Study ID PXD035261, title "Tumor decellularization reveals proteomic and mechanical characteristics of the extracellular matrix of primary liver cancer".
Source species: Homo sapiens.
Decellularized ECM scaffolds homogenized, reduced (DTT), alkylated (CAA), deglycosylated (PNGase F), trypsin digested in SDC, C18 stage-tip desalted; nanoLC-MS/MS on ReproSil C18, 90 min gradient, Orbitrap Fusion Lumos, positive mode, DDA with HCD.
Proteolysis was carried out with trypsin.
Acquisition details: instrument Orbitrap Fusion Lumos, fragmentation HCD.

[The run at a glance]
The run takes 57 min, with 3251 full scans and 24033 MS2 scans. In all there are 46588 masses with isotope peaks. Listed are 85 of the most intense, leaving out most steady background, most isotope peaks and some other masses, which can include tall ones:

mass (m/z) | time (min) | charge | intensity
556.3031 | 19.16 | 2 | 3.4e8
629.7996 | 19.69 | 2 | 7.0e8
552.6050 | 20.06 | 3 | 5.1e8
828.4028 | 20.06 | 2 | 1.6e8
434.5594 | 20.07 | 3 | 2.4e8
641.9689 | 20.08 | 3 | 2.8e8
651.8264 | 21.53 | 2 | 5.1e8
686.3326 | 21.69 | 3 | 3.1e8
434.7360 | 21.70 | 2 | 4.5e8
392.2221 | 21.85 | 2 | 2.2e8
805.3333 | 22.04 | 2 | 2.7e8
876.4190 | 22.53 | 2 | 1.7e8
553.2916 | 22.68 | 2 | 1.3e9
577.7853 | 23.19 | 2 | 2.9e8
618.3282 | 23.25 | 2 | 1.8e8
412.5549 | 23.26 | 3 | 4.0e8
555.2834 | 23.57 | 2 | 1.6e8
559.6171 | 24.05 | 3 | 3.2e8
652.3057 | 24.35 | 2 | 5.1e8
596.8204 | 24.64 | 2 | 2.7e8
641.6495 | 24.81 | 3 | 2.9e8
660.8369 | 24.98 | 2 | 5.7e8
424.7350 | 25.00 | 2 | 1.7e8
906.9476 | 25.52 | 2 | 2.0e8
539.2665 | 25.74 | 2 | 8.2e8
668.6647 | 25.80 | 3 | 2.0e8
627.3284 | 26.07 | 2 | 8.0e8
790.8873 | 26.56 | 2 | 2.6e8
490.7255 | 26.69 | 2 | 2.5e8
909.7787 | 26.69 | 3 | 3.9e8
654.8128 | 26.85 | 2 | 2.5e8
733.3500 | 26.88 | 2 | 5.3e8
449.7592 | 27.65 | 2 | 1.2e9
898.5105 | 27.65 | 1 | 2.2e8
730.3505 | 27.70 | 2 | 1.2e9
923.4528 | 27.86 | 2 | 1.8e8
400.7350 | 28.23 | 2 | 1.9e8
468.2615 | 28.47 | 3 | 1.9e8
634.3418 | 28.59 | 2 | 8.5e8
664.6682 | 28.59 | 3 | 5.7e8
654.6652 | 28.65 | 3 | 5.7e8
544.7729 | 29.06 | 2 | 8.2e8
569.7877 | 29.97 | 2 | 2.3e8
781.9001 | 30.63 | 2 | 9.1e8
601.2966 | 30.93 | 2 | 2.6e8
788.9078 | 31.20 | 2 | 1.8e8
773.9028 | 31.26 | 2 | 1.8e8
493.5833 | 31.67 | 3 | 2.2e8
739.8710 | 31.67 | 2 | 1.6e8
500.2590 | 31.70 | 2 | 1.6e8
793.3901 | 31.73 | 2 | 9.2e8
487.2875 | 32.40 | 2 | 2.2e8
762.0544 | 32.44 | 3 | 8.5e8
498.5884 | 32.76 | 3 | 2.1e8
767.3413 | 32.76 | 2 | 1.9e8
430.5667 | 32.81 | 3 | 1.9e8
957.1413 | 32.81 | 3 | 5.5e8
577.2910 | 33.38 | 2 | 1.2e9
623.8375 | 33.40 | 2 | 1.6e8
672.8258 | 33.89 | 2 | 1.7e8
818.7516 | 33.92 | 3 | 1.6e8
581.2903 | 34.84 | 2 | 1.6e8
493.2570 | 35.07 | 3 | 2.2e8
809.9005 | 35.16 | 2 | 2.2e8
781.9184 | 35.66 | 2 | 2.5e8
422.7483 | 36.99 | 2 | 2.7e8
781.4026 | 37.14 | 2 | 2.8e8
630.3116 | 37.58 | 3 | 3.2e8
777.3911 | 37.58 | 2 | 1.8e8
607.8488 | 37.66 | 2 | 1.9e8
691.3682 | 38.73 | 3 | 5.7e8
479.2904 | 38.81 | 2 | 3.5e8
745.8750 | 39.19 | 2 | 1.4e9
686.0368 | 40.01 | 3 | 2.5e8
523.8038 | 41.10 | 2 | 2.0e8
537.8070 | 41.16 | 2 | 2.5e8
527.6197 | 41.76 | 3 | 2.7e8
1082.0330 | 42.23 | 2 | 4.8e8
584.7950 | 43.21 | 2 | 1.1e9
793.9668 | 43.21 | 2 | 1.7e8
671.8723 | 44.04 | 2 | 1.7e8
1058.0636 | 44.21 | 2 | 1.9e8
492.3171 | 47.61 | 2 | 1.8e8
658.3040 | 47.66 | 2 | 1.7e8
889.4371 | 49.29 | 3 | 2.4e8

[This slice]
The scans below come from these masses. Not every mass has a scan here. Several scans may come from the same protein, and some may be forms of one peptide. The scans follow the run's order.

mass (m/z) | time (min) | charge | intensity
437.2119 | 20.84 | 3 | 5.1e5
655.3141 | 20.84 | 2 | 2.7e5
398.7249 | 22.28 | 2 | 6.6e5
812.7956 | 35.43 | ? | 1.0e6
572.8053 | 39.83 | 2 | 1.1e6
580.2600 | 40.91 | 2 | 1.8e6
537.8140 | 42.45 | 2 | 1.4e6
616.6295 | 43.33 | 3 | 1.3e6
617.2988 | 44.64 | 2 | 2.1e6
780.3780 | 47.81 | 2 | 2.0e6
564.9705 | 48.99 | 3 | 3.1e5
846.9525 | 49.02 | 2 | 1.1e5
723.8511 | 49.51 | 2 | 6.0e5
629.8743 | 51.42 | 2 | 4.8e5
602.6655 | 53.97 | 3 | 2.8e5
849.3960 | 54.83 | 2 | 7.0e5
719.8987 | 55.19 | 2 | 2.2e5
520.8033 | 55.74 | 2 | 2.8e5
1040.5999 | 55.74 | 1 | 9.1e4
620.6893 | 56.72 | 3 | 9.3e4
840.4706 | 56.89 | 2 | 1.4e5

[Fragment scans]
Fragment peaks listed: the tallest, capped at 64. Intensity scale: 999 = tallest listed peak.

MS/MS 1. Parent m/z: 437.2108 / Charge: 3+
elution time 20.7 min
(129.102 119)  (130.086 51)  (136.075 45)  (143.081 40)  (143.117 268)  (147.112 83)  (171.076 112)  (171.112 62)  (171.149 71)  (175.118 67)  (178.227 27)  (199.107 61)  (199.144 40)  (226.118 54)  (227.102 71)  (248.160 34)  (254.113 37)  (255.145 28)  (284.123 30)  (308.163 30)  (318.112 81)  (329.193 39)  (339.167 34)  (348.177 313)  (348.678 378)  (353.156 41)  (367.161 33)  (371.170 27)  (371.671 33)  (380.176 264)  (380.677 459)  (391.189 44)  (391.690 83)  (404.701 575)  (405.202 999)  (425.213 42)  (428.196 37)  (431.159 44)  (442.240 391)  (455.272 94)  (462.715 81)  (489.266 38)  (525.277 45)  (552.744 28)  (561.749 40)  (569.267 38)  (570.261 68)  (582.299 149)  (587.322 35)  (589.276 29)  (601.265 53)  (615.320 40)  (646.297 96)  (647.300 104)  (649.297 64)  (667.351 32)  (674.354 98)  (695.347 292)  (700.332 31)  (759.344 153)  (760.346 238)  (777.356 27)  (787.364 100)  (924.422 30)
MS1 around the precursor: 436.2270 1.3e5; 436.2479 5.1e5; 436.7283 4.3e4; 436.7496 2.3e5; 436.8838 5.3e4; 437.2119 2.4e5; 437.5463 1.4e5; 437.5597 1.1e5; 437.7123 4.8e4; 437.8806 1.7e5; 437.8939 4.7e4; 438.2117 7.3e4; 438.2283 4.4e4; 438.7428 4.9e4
First choice: AVTNHSVYCSTK
Est. probability: 85%
Competing matches: none of these 15%
Peak assignments: 129.102 y1-18, 130.086 y1-17, 136.075 imm(Y), 143.117 a2, 147.112 y1, 171.112 b2, 248.160 y2, 462.715 y8(2+), 561.749 y10-17(2+), 570.261 y10(2+), 601.265 y5, 700.332 y6, 787.364 y7, 924.422 y8

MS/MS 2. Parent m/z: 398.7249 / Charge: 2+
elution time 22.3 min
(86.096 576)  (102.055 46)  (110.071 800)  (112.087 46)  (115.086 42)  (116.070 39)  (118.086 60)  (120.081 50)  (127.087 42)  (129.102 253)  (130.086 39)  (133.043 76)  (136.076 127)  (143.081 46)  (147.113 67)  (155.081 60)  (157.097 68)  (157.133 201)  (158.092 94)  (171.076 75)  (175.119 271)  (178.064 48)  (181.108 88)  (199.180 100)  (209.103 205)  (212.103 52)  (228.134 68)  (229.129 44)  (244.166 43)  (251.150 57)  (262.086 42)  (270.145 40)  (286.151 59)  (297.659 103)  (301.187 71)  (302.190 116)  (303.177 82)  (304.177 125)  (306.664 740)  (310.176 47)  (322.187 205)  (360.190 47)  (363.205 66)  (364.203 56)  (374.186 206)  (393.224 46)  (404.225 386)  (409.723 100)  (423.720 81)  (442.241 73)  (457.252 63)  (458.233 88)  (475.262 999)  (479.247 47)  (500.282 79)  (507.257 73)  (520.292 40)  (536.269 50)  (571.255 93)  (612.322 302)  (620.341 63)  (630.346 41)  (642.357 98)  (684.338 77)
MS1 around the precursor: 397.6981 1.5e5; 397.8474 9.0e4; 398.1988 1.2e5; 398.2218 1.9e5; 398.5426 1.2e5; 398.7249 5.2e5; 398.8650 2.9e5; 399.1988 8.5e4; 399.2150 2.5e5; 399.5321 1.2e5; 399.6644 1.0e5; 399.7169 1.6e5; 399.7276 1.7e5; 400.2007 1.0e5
First choice: ALHATGAR
Est. probability: 99%
Peak assignments: 86.096 imm(L/I), 110.071 imm(H), 112.087 imm(R-17), 157.133 a2, 158.092 y1-17, 175.119 y1, 181.108 HA-28 internal, 209.103 HA internal, 229.129 y2-17, 251.150 LH internal, 286.151 y3-17, 297.659 y6-18(2+), 303.177 y3, 304.177 b3-18, 306.664 y6(2+), 322.187 b3, 363.205 y7(2+), 393.224 b4, 404.225 y4, 457.252 y5-18, 458.233 y5-17, 475.262 y5, 612.322 y6

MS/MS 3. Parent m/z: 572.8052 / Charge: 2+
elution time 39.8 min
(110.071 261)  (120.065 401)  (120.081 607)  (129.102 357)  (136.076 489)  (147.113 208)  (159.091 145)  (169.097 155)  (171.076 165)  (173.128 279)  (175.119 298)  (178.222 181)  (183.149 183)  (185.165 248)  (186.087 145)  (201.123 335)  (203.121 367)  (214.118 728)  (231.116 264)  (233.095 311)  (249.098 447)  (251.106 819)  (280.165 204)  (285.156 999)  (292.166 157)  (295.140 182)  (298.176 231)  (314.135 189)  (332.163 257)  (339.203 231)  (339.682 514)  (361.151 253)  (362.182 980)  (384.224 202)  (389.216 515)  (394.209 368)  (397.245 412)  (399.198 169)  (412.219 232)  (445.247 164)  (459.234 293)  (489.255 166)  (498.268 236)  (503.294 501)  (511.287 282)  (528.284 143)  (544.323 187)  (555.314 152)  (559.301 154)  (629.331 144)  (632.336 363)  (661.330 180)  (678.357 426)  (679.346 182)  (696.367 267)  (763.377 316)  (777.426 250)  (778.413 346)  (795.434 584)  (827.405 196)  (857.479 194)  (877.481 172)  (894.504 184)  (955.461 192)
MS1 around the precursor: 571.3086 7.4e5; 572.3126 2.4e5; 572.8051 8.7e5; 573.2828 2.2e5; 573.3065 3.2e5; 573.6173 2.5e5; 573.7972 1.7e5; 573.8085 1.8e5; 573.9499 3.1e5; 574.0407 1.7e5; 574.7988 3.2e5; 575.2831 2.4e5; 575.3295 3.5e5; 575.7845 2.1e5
First choice: VNAVNPTVVMT
Est. probability: 99%
Peak assignments: 120.065 y1, 214.118 b2, 233.095 y2-18, 251.106 y2, 280.165 PTV-18 internal, 285.156 b3, 298.176 PTV internal, 332.163 y3-18, 384.224 b4, 397.245 PTVV internal, 399.198 NAVN internal, 412.219 VNPT internal, 498.268 b5, 528.284 PTVVM internal, 629.331 y6-18, 678.357 b7-18, 679.346 b7-17, 696.367 b7, 777.426 b8-18, 778.413 b8-17, 795.434 b8, 877.481 b9-17, 894.504 b9

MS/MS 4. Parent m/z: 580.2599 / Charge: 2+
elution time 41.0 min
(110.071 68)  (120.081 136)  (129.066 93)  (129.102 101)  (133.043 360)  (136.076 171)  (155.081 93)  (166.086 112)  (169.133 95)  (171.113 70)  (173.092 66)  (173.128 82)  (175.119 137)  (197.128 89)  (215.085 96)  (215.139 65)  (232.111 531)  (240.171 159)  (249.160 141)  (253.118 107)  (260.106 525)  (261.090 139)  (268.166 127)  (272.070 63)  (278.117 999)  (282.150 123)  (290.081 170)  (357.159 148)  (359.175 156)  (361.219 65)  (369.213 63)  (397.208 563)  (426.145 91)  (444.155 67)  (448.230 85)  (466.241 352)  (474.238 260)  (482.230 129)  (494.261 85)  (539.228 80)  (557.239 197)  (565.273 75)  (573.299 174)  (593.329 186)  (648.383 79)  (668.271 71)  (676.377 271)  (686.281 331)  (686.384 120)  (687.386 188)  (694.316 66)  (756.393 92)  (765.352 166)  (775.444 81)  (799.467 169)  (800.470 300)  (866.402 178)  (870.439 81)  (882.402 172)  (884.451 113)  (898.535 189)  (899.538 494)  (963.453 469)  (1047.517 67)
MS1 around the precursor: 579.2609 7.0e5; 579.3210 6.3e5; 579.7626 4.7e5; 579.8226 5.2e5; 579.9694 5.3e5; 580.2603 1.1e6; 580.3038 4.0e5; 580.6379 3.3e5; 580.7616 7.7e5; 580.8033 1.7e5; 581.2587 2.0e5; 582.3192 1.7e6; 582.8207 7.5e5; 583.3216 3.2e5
First choice: EC[Carbamidomethyl]PGIEPVC[Carbamidomethyl]V
Est. probability: 99%
Peak assignments: 133.043 imm(C(cam)), 260.106 y2-18, 268.166 PGI internal, 272.070 b2-18, 278.117 y2, 290.081 b2, 357.159 PVC[Carbamidomethyl] internal, 359.175 y3-18, 397.208 PGIE internal, 426.145 b4-18, 444.155 b4, 474.238 y4, 494.261 PGIEP internal, 539.228 b5-18, 557.239 b5, 593.329 PGIEPV internal, 668.271 b6-18, 686.281 b6, 870.439 y8, 882.402 b8

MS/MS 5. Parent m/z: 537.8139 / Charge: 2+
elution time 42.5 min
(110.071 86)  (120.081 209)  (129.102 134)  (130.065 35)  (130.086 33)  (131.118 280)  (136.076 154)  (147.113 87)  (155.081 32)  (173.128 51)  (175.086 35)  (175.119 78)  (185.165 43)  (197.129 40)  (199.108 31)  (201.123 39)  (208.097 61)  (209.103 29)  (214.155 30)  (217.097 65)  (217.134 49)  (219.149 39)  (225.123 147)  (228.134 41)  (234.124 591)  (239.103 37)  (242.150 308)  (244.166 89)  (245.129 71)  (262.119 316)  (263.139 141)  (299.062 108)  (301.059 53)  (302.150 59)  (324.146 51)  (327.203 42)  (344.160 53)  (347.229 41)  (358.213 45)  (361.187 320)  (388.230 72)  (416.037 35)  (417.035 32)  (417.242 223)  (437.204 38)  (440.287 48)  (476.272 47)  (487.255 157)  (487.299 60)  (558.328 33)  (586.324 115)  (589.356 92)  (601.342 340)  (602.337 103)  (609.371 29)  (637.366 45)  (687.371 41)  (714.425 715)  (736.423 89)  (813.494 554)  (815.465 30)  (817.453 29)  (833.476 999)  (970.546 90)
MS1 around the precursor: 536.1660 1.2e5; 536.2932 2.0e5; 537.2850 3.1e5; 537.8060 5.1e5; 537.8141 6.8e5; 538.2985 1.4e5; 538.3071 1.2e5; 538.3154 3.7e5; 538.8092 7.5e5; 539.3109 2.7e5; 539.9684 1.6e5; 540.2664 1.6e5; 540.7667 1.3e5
First choice: LQPFLEVTK
Est. probability: 99%
Peak assignments: 120.081 imm(F), 129.102 y1-18, 130.086 y1-17, 147.113 y1, 214.155 a2, 225.123 b2-17, 242.150 b2, 347.229 y3, 358.213 PFL internal, 417.242 y7(2+), 476.272 y4, 487.255 PFLE internal, 586.324 PFLEV internal, 589.356 y5, 687.371 PFLEVT internal, 736.423 y6, 815.465 y7-18, 833.476 y7

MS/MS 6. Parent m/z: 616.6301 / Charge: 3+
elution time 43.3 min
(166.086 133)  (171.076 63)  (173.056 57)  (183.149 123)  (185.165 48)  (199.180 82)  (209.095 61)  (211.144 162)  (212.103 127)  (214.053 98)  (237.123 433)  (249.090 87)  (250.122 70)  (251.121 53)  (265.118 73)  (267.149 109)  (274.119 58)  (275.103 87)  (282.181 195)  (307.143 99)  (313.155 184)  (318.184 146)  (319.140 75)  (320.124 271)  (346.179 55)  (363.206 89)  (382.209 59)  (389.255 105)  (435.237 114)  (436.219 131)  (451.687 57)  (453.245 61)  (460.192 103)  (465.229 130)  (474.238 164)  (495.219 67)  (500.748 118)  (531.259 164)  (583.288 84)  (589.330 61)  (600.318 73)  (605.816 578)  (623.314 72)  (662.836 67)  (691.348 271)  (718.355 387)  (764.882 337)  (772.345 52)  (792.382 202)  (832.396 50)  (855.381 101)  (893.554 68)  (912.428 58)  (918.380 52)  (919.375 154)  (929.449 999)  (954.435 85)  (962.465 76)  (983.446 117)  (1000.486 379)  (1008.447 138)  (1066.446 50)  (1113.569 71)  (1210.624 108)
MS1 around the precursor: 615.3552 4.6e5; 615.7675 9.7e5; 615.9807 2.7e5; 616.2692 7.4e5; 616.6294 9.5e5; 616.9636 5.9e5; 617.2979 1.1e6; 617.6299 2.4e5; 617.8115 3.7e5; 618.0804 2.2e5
First choice: DGFFGNPLAPNPADKC[Carbamidomethyl]K
Est. probability: 99%
Peak assignments: 173.056 b2, 183.149 PL-28 internal, 211.144 PL internal, 212.103 NP internal, 282.181 PLA internal, 307.143 y2, 319.140 FGN internal, 320.124 b3, 382.209 GNPL internal, 435.237 y3, 465.229 y8(2+), 495.219 PNPAD internal, 500.748 y9(2+), 605.816 y11(2+), 623.314 PNPADK internal, 662.836 y12(2+), 691.348 y13(2+), 718.355 y6, 764.882 y14(2+), 832.396 y7, 912.428 y8-17, 929.449 y8, 1000.486 y9, 1113.569 y10, 1210.624 y11

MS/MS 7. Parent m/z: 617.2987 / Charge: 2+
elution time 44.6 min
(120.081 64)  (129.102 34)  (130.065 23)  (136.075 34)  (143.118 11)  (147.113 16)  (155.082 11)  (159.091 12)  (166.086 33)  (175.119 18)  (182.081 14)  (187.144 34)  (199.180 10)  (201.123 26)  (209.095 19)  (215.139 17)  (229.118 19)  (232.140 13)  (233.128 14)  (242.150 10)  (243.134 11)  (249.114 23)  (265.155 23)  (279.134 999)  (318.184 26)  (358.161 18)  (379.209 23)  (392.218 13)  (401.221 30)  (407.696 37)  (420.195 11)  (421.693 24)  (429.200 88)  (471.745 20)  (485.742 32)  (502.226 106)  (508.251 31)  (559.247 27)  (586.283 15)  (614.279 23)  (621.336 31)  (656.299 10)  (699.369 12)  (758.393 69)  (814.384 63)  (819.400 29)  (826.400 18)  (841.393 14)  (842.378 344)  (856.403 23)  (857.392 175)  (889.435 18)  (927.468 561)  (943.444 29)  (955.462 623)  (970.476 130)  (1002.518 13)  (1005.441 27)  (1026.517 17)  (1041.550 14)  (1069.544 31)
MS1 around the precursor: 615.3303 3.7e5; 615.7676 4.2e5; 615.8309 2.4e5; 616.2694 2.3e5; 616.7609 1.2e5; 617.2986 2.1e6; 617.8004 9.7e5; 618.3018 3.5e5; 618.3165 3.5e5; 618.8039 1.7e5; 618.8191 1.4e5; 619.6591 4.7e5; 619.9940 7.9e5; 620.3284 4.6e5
First choice: TREDGPWIPY
Est. probability: 99%
Peak assignments: 136.075 imm(Y), 155.082 GP internal, 159.091 imm(W), 182.081 y1, 279.134 y2, 392.218 y3, 421.693 b7(2+), 502.226 b4, 559.247 b5, 656.299 b6, 814.384 a7, 842.378 b7, 927.468 a8, 955.462 b8

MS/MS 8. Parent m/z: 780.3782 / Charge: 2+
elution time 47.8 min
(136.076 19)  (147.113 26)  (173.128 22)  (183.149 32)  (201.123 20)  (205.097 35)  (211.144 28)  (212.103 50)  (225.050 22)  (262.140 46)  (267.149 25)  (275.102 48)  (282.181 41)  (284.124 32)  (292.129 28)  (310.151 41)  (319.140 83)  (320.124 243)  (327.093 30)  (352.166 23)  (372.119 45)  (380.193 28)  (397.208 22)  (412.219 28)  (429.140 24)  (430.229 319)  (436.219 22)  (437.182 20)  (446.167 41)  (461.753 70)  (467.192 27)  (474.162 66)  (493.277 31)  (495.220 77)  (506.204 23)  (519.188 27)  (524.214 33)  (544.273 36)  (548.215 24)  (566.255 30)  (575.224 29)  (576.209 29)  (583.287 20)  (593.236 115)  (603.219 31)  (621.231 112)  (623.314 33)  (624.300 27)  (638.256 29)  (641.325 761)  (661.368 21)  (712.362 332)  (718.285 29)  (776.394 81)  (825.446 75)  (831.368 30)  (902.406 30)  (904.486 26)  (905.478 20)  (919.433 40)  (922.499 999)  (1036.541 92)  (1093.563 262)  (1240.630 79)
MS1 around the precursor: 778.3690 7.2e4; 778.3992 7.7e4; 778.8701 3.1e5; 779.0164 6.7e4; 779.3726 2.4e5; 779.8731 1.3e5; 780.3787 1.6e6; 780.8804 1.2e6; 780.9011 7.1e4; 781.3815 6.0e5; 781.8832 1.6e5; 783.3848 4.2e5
Compared with scan 6, this peptide measures about 288.13 Da lighter. Shared peaks include scan 6's b3. Moved by the same mass: scan 6's y3 to 147.113 (y1 here), y6 to 430.229 (y4 here), y7 to 544.273 (y5 here), y8 to 641.325 (y6 here), y9 to 712.362 (y7 here).
First choice: DGFFGNPLAPNPADK
Est. probability: 99%
Peak assignments: 147.113 y1, 183.149 PL-28 internal, 205.097 GF internal, 211.144 PL internal, 212.103 NP internal, 262.140 y2, 282.181 PLA internal, 284.124 PAD internal, 292.129 a3, 319.140 FGN internal, 320.124 b3, 352.166 GFF internal, 380.193 APNP internal, 412.219 y4-18, 430.229 y4, 461.753 y9(2+), 467.192 b4, 493.277 PLAPN internal, 495.220 PNPAD internal, 506.204 b5-18, 524.214 b5, 544.273 y5, 621.231 b6-17, 623.314 y6-18, 624.300 y6-17, 638.256 b6, 641.325 y6, 712.362 y7, 718.285 b7-17, 825.446 y8, 831.368 b8-17, 902.406 b9-17, 904.486 y9-18, 905.478 y9-17, 919.433 b9, 922.499 y9, 1036.541 y10, 1093.563 y11, 1240.630 y12

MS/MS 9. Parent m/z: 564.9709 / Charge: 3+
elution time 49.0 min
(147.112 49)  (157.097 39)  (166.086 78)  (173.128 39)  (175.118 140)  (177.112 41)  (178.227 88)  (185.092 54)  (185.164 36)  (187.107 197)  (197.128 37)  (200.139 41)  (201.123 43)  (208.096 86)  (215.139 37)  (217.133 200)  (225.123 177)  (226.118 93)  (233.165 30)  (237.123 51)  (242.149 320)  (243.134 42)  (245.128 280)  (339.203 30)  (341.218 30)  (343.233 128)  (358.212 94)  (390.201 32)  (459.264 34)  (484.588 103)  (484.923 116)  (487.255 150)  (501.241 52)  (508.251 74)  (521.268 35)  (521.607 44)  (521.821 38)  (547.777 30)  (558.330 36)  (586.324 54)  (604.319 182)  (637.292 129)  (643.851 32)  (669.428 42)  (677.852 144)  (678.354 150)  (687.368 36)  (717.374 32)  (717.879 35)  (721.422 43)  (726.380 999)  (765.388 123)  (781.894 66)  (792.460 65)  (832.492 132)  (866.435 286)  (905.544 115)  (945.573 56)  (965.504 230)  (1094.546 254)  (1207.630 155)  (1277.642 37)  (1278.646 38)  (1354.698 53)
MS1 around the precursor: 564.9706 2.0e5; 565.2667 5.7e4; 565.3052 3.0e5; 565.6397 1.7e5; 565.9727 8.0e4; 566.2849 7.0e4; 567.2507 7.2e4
Relative to scan 5, the neutral mass is about 618.28 Da heavier. The peaks in common include scan 5's b2. Shifted by that mass: that scan's y1 to 765.388 (y6 here), y3 to 965.504 (y8 here), y4 to 1094.546 (y9 here), y5 to 1207.630 (y10 here), y6 to 1354.698 (y11 here).
First choice: LQPFLEVTKEAFDR
Est. probability: 99%
Peak assignments: 173.128 VT-28 internal, 175.118 y1, 201.123 VT internal, 215.139 LE-28 internal, 217.133 PF-28 internal, 225.123 b2-17, 226.118 QP internal, 242.149 b2, 243.134 LE internal, 245.128 PF internal, 339.203 b3, 358.212 PFL internal, 390.201 FLE internal, 484.588 y12(3+), 484.923 y12(3+) 13C, 487.255 PFLE internal, 508.251 y4, 547.777 y9(2+), 586.324 PFLEV internal, 604.319 y10(2+), 637.292 y5, 677.852 y11(2+), 678.354 y11(2+) 13C, 687.368 PFLEVT internal, 717.374 y12-18(2+), 717.879 y12-18(2+) 13C, 726.380 y12(2+), 765.388 y6, 781.894 y13-17(2+), 866.435 y7, 965.504 y8, 1094.546 y9, 1207.630 y10, 1354.698 y11

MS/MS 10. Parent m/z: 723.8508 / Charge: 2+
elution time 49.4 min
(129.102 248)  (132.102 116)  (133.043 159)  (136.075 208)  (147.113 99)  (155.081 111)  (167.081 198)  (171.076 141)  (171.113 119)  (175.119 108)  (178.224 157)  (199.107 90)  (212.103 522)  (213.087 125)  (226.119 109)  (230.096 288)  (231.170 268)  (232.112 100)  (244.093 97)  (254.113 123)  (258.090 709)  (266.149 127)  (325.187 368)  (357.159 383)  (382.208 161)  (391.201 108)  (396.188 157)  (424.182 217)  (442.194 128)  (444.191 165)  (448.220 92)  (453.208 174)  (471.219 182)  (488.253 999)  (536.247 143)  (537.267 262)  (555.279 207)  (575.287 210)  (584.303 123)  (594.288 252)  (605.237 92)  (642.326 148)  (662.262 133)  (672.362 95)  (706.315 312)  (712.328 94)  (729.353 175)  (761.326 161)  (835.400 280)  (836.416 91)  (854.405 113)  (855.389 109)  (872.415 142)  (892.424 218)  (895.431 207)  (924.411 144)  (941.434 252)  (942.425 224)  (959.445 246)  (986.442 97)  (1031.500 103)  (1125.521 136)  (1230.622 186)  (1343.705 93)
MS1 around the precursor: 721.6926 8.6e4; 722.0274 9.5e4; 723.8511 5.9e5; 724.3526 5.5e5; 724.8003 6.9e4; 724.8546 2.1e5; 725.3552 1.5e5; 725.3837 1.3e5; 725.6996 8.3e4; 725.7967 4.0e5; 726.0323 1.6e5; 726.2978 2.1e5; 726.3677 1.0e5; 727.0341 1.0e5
First choice: ETPNLGPYSPC[Carbamidomethyl]VL
Est. probability: 99%
Peak assignments: 132.102 y1, 133.043 imm(C(cam)), 136.075 imm(Y), 213.087 b2-18, 231.170 y2, 325.187 PNL internal, 357.159 PC[Carbamidomethyl]V internal, 382.208 PNLG internal, 391.201 y3, 424.182 b4-18, 442.194 b4, 444.191 SPC[Carbamidomethyl]V internal, 488.253 y4, 537.267 b5-18, 555.279 b5, 575.287 y5, 594.288 b6-18, 605.237 PYSPC[Carbamidomethyl] internal, 642.326 PNLGPY internal, 835.400 y7, 854.405 b8-18, 855.389 b8-17, 872.415 b8, 892.424 y8, 941.434 b9-18, 942.425 b9-17, 959.445 b9

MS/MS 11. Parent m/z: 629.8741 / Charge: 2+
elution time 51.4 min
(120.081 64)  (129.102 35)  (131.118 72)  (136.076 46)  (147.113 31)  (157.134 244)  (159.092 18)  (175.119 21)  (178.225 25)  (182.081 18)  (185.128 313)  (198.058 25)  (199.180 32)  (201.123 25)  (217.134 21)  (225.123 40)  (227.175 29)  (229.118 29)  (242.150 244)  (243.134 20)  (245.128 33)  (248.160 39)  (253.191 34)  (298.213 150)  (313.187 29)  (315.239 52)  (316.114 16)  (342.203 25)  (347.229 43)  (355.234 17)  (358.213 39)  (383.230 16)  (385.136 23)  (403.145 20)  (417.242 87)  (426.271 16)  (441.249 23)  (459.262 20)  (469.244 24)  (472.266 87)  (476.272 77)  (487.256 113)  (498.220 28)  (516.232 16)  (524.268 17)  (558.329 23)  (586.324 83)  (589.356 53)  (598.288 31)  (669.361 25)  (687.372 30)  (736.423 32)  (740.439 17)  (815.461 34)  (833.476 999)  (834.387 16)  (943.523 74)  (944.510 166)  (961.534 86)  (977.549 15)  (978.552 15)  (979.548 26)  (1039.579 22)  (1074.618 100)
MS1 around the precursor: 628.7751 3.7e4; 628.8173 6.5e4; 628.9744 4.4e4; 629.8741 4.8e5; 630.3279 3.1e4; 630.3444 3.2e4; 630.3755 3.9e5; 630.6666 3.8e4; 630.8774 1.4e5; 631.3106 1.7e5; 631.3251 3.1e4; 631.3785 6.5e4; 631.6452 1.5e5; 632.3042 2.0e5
Compared with scan 5, this peptide measures about 184.12 Da heavier. The peaks in common include that scan's y1, y3, y4, y5, y6, y7 and y7(2+). Moved by the same mass: that scan's b2 to 426.271 (b4 here).
First choice: ALLQPFLEVTK
Est. probability: 99%
Peak assignments: 120.081 imm(F), 129.102 y1-18, 147.113 y1, 157.134 a2, 185.128 b2, 199.180 LL-28 internal, 201.123 VT internal, 217.134 PF-28 internal, 225.123 LE-18 internal, 227.175 LL internal, 229.118 EV internal, 242.150 LQ internal, 243.134 LE internal, 245.128 PF internal, 248.160 y2, 298.213 b3, 342.203 LEV internal, 347.229 y3, 355.234 LLQ internal, 358.213 PFL internal, 417.242 y7(2+), 426.271 b4, 472.266 y8-18(2+), 476.272 y4, 487.256 PFLE internal, 586.324 PFLEV internal, 589.356 y5, 687.372 PFLEVT internal, 736.423 y6, 815.461 y7-18, 833.476 y7, 943.523 y8-18, 944.510 y8-17, 961.534 y8, 1074.618 y9

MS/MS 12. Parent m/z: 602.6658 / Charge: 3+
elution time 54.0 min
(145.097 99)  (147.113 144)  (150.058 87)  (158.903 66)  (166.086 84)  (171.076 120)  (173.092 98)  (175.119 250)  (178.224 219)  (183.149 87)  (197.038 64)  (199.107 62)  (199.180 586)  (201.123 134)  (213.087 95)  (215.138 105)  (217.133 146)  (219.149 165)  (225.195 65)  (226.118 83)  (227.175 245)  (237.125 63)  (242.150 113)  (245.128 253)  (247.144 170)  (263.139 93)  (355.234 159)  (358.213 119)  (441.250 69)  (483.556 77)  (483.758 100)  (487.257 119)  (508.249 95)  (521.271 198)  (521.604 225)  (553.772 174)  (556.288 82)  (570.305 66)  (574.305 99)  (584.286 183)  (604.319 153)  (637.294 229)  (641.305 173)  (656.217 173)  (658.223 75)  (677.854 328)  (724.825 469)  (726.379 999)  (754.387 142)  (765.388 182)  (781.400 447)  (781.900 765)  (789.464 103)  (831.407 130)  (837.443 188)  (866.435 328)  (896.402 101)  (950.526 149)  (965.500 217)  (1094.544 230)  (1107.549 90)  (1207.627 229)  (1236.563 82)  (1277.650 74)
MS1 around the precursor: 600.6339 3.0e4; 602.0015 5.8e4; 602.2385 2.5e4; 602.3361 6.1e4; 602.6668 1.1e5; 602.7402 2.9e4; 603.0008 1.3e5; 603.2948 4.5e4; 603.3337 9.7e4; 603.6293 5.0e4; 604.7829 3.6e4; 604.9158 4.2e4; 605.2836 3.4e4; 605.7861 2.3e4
Relative to scan 9, this peptide measures about 113.08 Da heavier. Recurring here: that scan's y6, y7, y8, y9, y10, y10(2+), y11(2+) and y12(2+). Moved by the same mass: scan 9's b2 to 355.234 (b3 here).
First choice: LLQPFLEVTKEAFDR
Est. probability: 99%
Peak assignments: 175.119 y1, 199.180 a2, 201.123 VT internal, 217.133 PF-28 internal, 226.118 QP internal, 227.175 b2, 242.150 LQ internal, 245.128 PF internal, 355.234 b3, 358.213 PFL internal, 487.257 PFLE internal, 508.249 y4, 604.319 y10(2+), 637.294 y5, 677.854 y11(2+), 726.379 y12(2+), 765.388 y6, 781.400 y13-18(2+), 781.900 y13-17(2+), 866.435 y7, 965.500 y8, 1094.544 y9, 1207.627 y10

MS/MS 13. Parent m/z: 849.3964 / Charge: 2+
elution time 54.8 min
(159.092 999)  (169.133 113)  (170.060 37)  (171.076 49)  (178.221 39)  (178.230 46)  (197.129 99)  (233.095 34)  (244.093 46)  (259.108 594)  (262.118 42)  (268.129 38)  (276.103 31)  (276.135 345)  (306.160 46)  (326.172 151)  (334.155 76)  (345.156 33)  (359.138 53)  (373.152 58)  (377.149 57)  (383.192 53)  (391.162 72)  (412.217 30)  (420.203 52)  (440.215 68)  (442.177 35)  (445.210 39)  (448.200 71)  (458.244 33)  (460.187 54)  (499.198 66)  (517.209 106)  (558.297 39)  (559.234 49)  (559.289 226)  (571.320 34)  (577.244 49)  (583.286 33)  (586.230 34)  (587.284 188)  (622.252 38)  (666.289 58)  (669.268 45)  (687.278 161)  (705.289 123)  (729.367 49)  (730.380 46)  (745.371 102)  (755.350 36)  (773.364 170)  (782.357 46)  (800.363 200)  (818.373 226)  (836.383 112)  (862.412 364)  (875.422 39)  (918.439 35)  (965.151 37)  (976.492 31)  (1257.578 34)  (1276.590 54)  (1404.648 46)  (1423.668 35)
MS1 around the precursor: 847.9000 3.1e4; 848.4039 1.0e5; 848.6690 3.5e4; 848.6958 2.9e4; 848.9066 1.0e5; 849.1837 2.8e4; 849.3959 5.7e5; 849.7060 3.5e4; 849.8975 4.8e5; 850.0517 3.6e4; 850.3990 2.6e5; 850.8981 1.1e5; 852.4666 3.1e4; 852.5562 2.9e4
First choice: SGMTTGSTLPVEGGFWA
Est. probability: 90%
Peak assignments: 159.092 imm(W), 169.133 PV-28 internal, 197.129 PV internal, 233.095 MT internal, 244.093 EGG internal, 262.118 GGF internal, 276.103 b3, 276.135 y2, 306.160 FW-28 internal, 326.172 PVE internal, 334.155 FW internal, 359.138 b4-18, 377.149 b4, 383.192 PVEG internal, 391.162 EGGF internal, 440.215 PVEGG internal, 448.200 GGFW internal, 460.187 b5-18, 517.209 b6-18, 587.284 PVEGGF internal, 622.252 b7, 666.289 y6, 705.289 b8-18, 818.373 b9-18, 836.383 b9, 862.412 y8, 1257.578 b14-18, 1404.648 b15-18

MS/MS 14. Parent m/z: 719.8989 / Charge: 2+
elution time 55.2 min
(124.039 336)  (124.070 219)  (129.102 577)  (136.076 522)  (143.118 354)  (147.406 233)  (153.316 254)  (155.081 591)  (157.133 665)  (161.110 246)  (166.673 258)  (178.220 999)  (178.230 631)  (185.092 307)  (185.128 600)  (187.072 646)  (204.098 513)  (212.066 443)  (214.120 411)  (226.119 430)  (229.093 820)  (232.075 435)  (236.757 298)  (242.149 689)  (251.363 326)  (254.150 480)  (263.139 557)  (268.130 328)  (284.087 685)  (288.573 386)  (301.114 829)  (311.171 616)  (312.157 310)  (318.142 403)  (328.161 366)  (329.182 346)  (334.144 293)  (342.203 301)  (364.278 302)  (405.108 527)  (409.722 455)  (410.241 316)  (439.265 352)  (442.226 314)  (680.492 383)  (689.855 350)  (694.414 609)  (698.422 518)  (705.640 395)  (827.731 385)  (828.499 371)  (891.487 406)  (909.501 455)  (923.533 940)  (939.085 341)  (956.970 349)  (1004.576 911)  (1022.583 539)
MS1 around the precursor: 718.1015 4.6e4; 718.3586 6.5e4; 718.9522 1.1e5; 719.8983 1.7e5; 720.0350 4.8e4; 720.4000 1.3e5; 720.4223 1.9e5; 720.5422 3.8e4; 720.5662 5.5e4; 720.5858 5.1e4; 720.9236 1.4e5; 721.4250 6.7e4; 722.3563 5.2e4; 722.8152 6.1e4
First choice: ALGSVGPVDLLVNNA
Est. probability: 99%
Peak assignments: 157.133 a2, 185.128 b2, 187.072 y2-17, 204.098 y2, 242.149 b3, 254.150 VGP internal, 301.114 y3-17, 311.171 b4-18, 312.157 PVD internal, 318.142 y3, 328.161 VNN internal, 329.182 b4, 342.203 DLL internal, 410.241 b5-18, 891.487 b10-18, 909.501 b10, 1004.576 b11-18, 1022.583 b11

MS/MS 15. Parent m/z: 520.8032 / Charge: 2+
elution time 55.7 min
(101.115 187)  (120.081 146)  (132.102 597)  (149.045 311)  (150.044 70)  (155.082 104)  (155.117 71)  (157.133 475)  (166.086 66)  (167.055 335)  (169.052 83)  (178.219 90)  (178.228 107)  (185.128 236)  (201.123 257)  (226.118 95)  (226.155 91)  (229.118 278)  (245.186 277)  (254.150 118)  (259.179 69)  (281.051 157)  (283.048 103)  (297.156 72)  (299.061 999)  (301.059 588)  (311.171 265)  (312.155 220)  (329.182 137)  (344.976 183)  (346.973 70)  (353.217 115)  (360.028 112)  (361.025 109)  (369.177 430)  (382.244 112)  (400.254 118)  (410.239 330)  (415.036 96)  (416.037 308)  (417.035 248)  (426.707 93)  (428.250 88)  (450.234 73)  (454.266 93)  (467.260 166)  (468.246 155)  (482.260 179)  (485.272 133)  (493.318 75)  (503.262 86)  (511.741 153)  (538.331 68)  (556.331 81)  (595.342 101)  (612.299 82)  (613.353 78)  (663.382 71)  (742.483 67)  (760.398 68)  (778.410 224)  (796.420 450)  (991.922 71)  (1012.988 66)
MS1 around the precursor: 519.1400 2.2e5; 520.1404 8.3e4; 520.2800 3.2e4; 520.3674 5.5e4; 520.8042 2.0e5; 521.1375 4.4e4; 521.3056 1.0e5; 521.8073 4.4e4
First choice: ALGSVGPVDLL
Est. probability: 99%
Peak assignments: 132.102 y1, 157.133 a2, 185.128 b2, 245.186 y2, 254.150 VGP internal, 311.171 b4-18, 312.155 PVD internal, 329.182 b4, 353.217 VGPV internal, 369.177 GPVD internal, 400.254 a5, 410.239 b5-18, 428.250 b5, 467.260 b6-18, 485.272 b6, 556.331 y5, 595.342 y6-18, 613.353 y6, 663.382 b8-18, 778.410 b9-18, 796.420 b9

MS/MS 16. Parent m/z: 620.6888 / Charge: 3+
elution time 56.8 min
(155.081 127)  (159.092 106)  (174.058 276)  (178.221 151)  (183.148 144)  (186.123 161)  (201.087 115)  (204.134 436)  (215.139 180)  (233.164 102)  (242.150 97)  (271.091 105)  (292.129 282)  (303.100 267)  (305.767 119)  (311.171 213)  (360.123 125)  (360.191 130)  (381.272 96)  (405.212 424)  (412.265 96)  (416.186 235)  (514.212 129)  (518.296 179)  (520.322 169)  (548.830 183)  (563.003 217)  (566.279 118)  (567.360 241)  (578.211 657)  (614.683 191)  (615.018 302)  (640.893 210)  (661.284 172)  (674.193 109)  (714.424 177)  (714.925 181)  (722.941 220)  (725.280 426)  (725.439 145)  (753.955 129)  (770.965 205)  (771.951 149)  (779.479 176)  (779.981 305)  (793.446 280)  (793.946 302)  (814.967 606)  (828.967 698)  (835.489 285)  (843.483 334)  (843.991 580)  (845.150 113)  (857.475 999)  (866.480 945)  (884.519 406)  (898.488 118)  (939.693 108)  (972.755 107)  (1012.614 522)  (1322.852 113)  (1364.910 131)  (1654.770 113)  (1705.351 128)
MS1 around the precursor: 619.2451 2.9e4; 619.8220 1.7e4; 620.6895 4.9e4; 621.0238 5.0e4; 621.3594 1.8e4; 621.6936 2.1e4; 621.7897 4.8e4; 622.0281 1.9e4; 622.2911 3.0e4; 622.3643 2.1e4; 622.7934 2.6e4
First choice: [Acetyl]-MELFLAGRRVLVTGAGK
Est. probability: 90%
Peak assignments: 174.058 b1, 186.123 y2-18, 204.134 y2, 242.150 LAG internal, 303.100 b2, 416.186 b3, 520.322 y10-17(2+), 548.830 y11-17(2+), 563.003 y16(3+), 614.683 parent-18(3+), 615.018 parent-17(3+), 640.893 y13-17(2+), 722.941 y14(2+), 770.965 y15-17(2+), 779.479 y15(2+), 779.981 y15(2+) 13C, 793.446 b14(2+), 793.946 b14(2+) 13C, 828.967 b15(2+), 835.489 y16-17(2+), 843.991 y16(2+), 857.475 b16(2+)

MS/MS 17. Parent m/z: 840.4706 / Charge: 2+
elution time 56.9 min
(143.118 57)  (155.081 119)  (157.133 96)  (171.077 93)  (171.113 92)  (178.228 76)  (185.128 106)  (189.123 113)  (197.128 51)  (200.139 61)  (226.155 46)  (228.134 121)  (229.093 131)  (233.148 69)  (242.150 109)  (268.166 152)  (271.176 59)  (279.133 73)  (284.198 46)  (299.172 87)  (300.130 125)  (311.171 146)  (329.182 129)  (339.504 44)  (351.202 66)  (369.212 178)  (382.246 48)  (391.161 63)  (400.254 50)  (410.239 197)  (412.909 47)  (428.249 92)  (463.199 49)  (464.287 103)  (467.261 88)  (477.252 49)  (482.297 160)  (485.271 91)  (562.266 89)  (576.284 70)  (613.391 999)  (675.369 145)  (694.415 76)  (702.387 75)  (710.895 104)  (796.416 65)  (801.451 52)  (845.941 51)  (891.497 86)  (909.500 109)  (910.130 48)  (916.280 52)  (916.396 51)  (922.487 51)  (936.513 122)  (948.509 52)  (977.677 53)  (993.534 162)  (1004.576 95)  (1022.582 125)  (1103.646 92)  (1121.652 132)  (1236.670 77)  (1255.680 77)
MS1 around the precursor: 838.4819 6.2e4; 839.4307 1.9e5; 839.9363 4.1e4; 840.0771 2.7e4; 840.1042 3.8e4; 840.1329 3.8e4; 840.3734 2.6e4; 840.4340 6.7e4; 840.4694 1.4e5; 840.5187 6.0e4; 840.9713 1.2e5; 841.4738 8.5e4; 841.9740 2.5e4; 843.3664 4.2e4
Relative to scan 14, this peptide measures about 241.14 Da heavier. Recurring here: scan 14's b2, b3, b4, b10 and b11.
First choice: ALGSVGPVDLLVNNAAVA
Est. probability: 99%
Peak assignments: 157.133 a2, 171.113 y2-18, 185.128 b2, 189.123 y2, 242.150 b3, 300.130 NNA internal, 311.171 b4-18, 329.182 b4, 400.254 a5, 410.239 b5-18, 428.249 b5, 467.261 b6-18, 485.271 b6, 796.416 b9, 891.497 b10-18, 909.500 b10, 1004.576 b11-18, 1022.582 b11, 1103.646 b12-18, 1121.652 b12

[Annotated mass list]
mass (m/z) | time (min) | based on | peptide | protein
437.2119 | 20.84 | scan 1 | AVTNHSVYCSTK | DCXR
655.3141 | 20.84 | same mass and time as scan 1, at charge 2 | AVTNHSVYCSTK | DCXR
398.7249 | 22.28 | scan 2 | ALHATGAR | DCXR
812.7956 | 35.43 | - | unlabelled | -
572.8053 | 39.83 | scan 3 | VNAVNPTVVMT | DCXR
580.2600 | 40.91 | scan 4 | EC[Carbamidomethyl]PGIEPVC[Carbamidomethyl]V | DCXR
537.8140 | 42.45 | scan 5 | LQPFLEVTK | DCXR
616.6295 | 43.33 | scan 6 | DGFFGNPLAPNPADKC[Carbamidomethyl]K | LAMC1
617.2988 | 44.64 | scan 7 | TREDGPWIPY | LAMC1
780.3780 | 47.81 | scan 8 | DGFFGNPLAPNPADK | LAMC1
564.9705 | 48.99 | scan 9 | LQPFLEVTKEAFDR | DCXR
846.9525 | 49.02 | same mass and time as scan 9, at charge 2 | LQPFLEVTKEAFDR | DCXR
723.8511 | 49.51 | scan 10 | ETPNLGPYSPC[Carbamidomethyl]VL | LAMC1
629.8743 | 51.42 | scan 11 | ALLQPFLEVTK | DCXR
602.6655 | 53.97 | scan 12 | LLQPFLEVTKEAFDR | DCXR
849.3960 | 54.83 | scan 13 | SGMTTGSTLPVEGGFWA | DCXR
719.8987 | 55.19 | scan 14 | ALGSVGPVDLLVNNA | DCXR
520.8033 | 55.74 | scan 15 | ALGSVGPVDLL | DCXR
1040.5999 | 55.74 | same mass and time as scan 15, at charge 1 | ALGSVGPVDLL | DCXR
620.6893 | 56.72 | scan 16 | [Acetyl]-MELFLAGRRVLVTGAGK | DCXR
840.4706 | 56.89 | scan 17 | ALGSVGPVDLLVNNAAVA | DCXR

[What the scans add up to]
- Scans 1, 2, 3, 4, 5, 9, 11, 12, 13, 14, 15, 16 and 17: 13 peptides of L-xylulose reductase (DCXR, Q7Z4W1). These scans cover residues 1-17, 26-33, 50-59, 70-102, 142-153, 174-184 and 227-243 of its 244 residues.
- Scans 6, 7, 8 and 10: 4 peptides of Laminin subunit gamma-1 (LAMC1, P11047). These scans cover residues 166-175, 711-723 and 866-882 of its 1609 residues.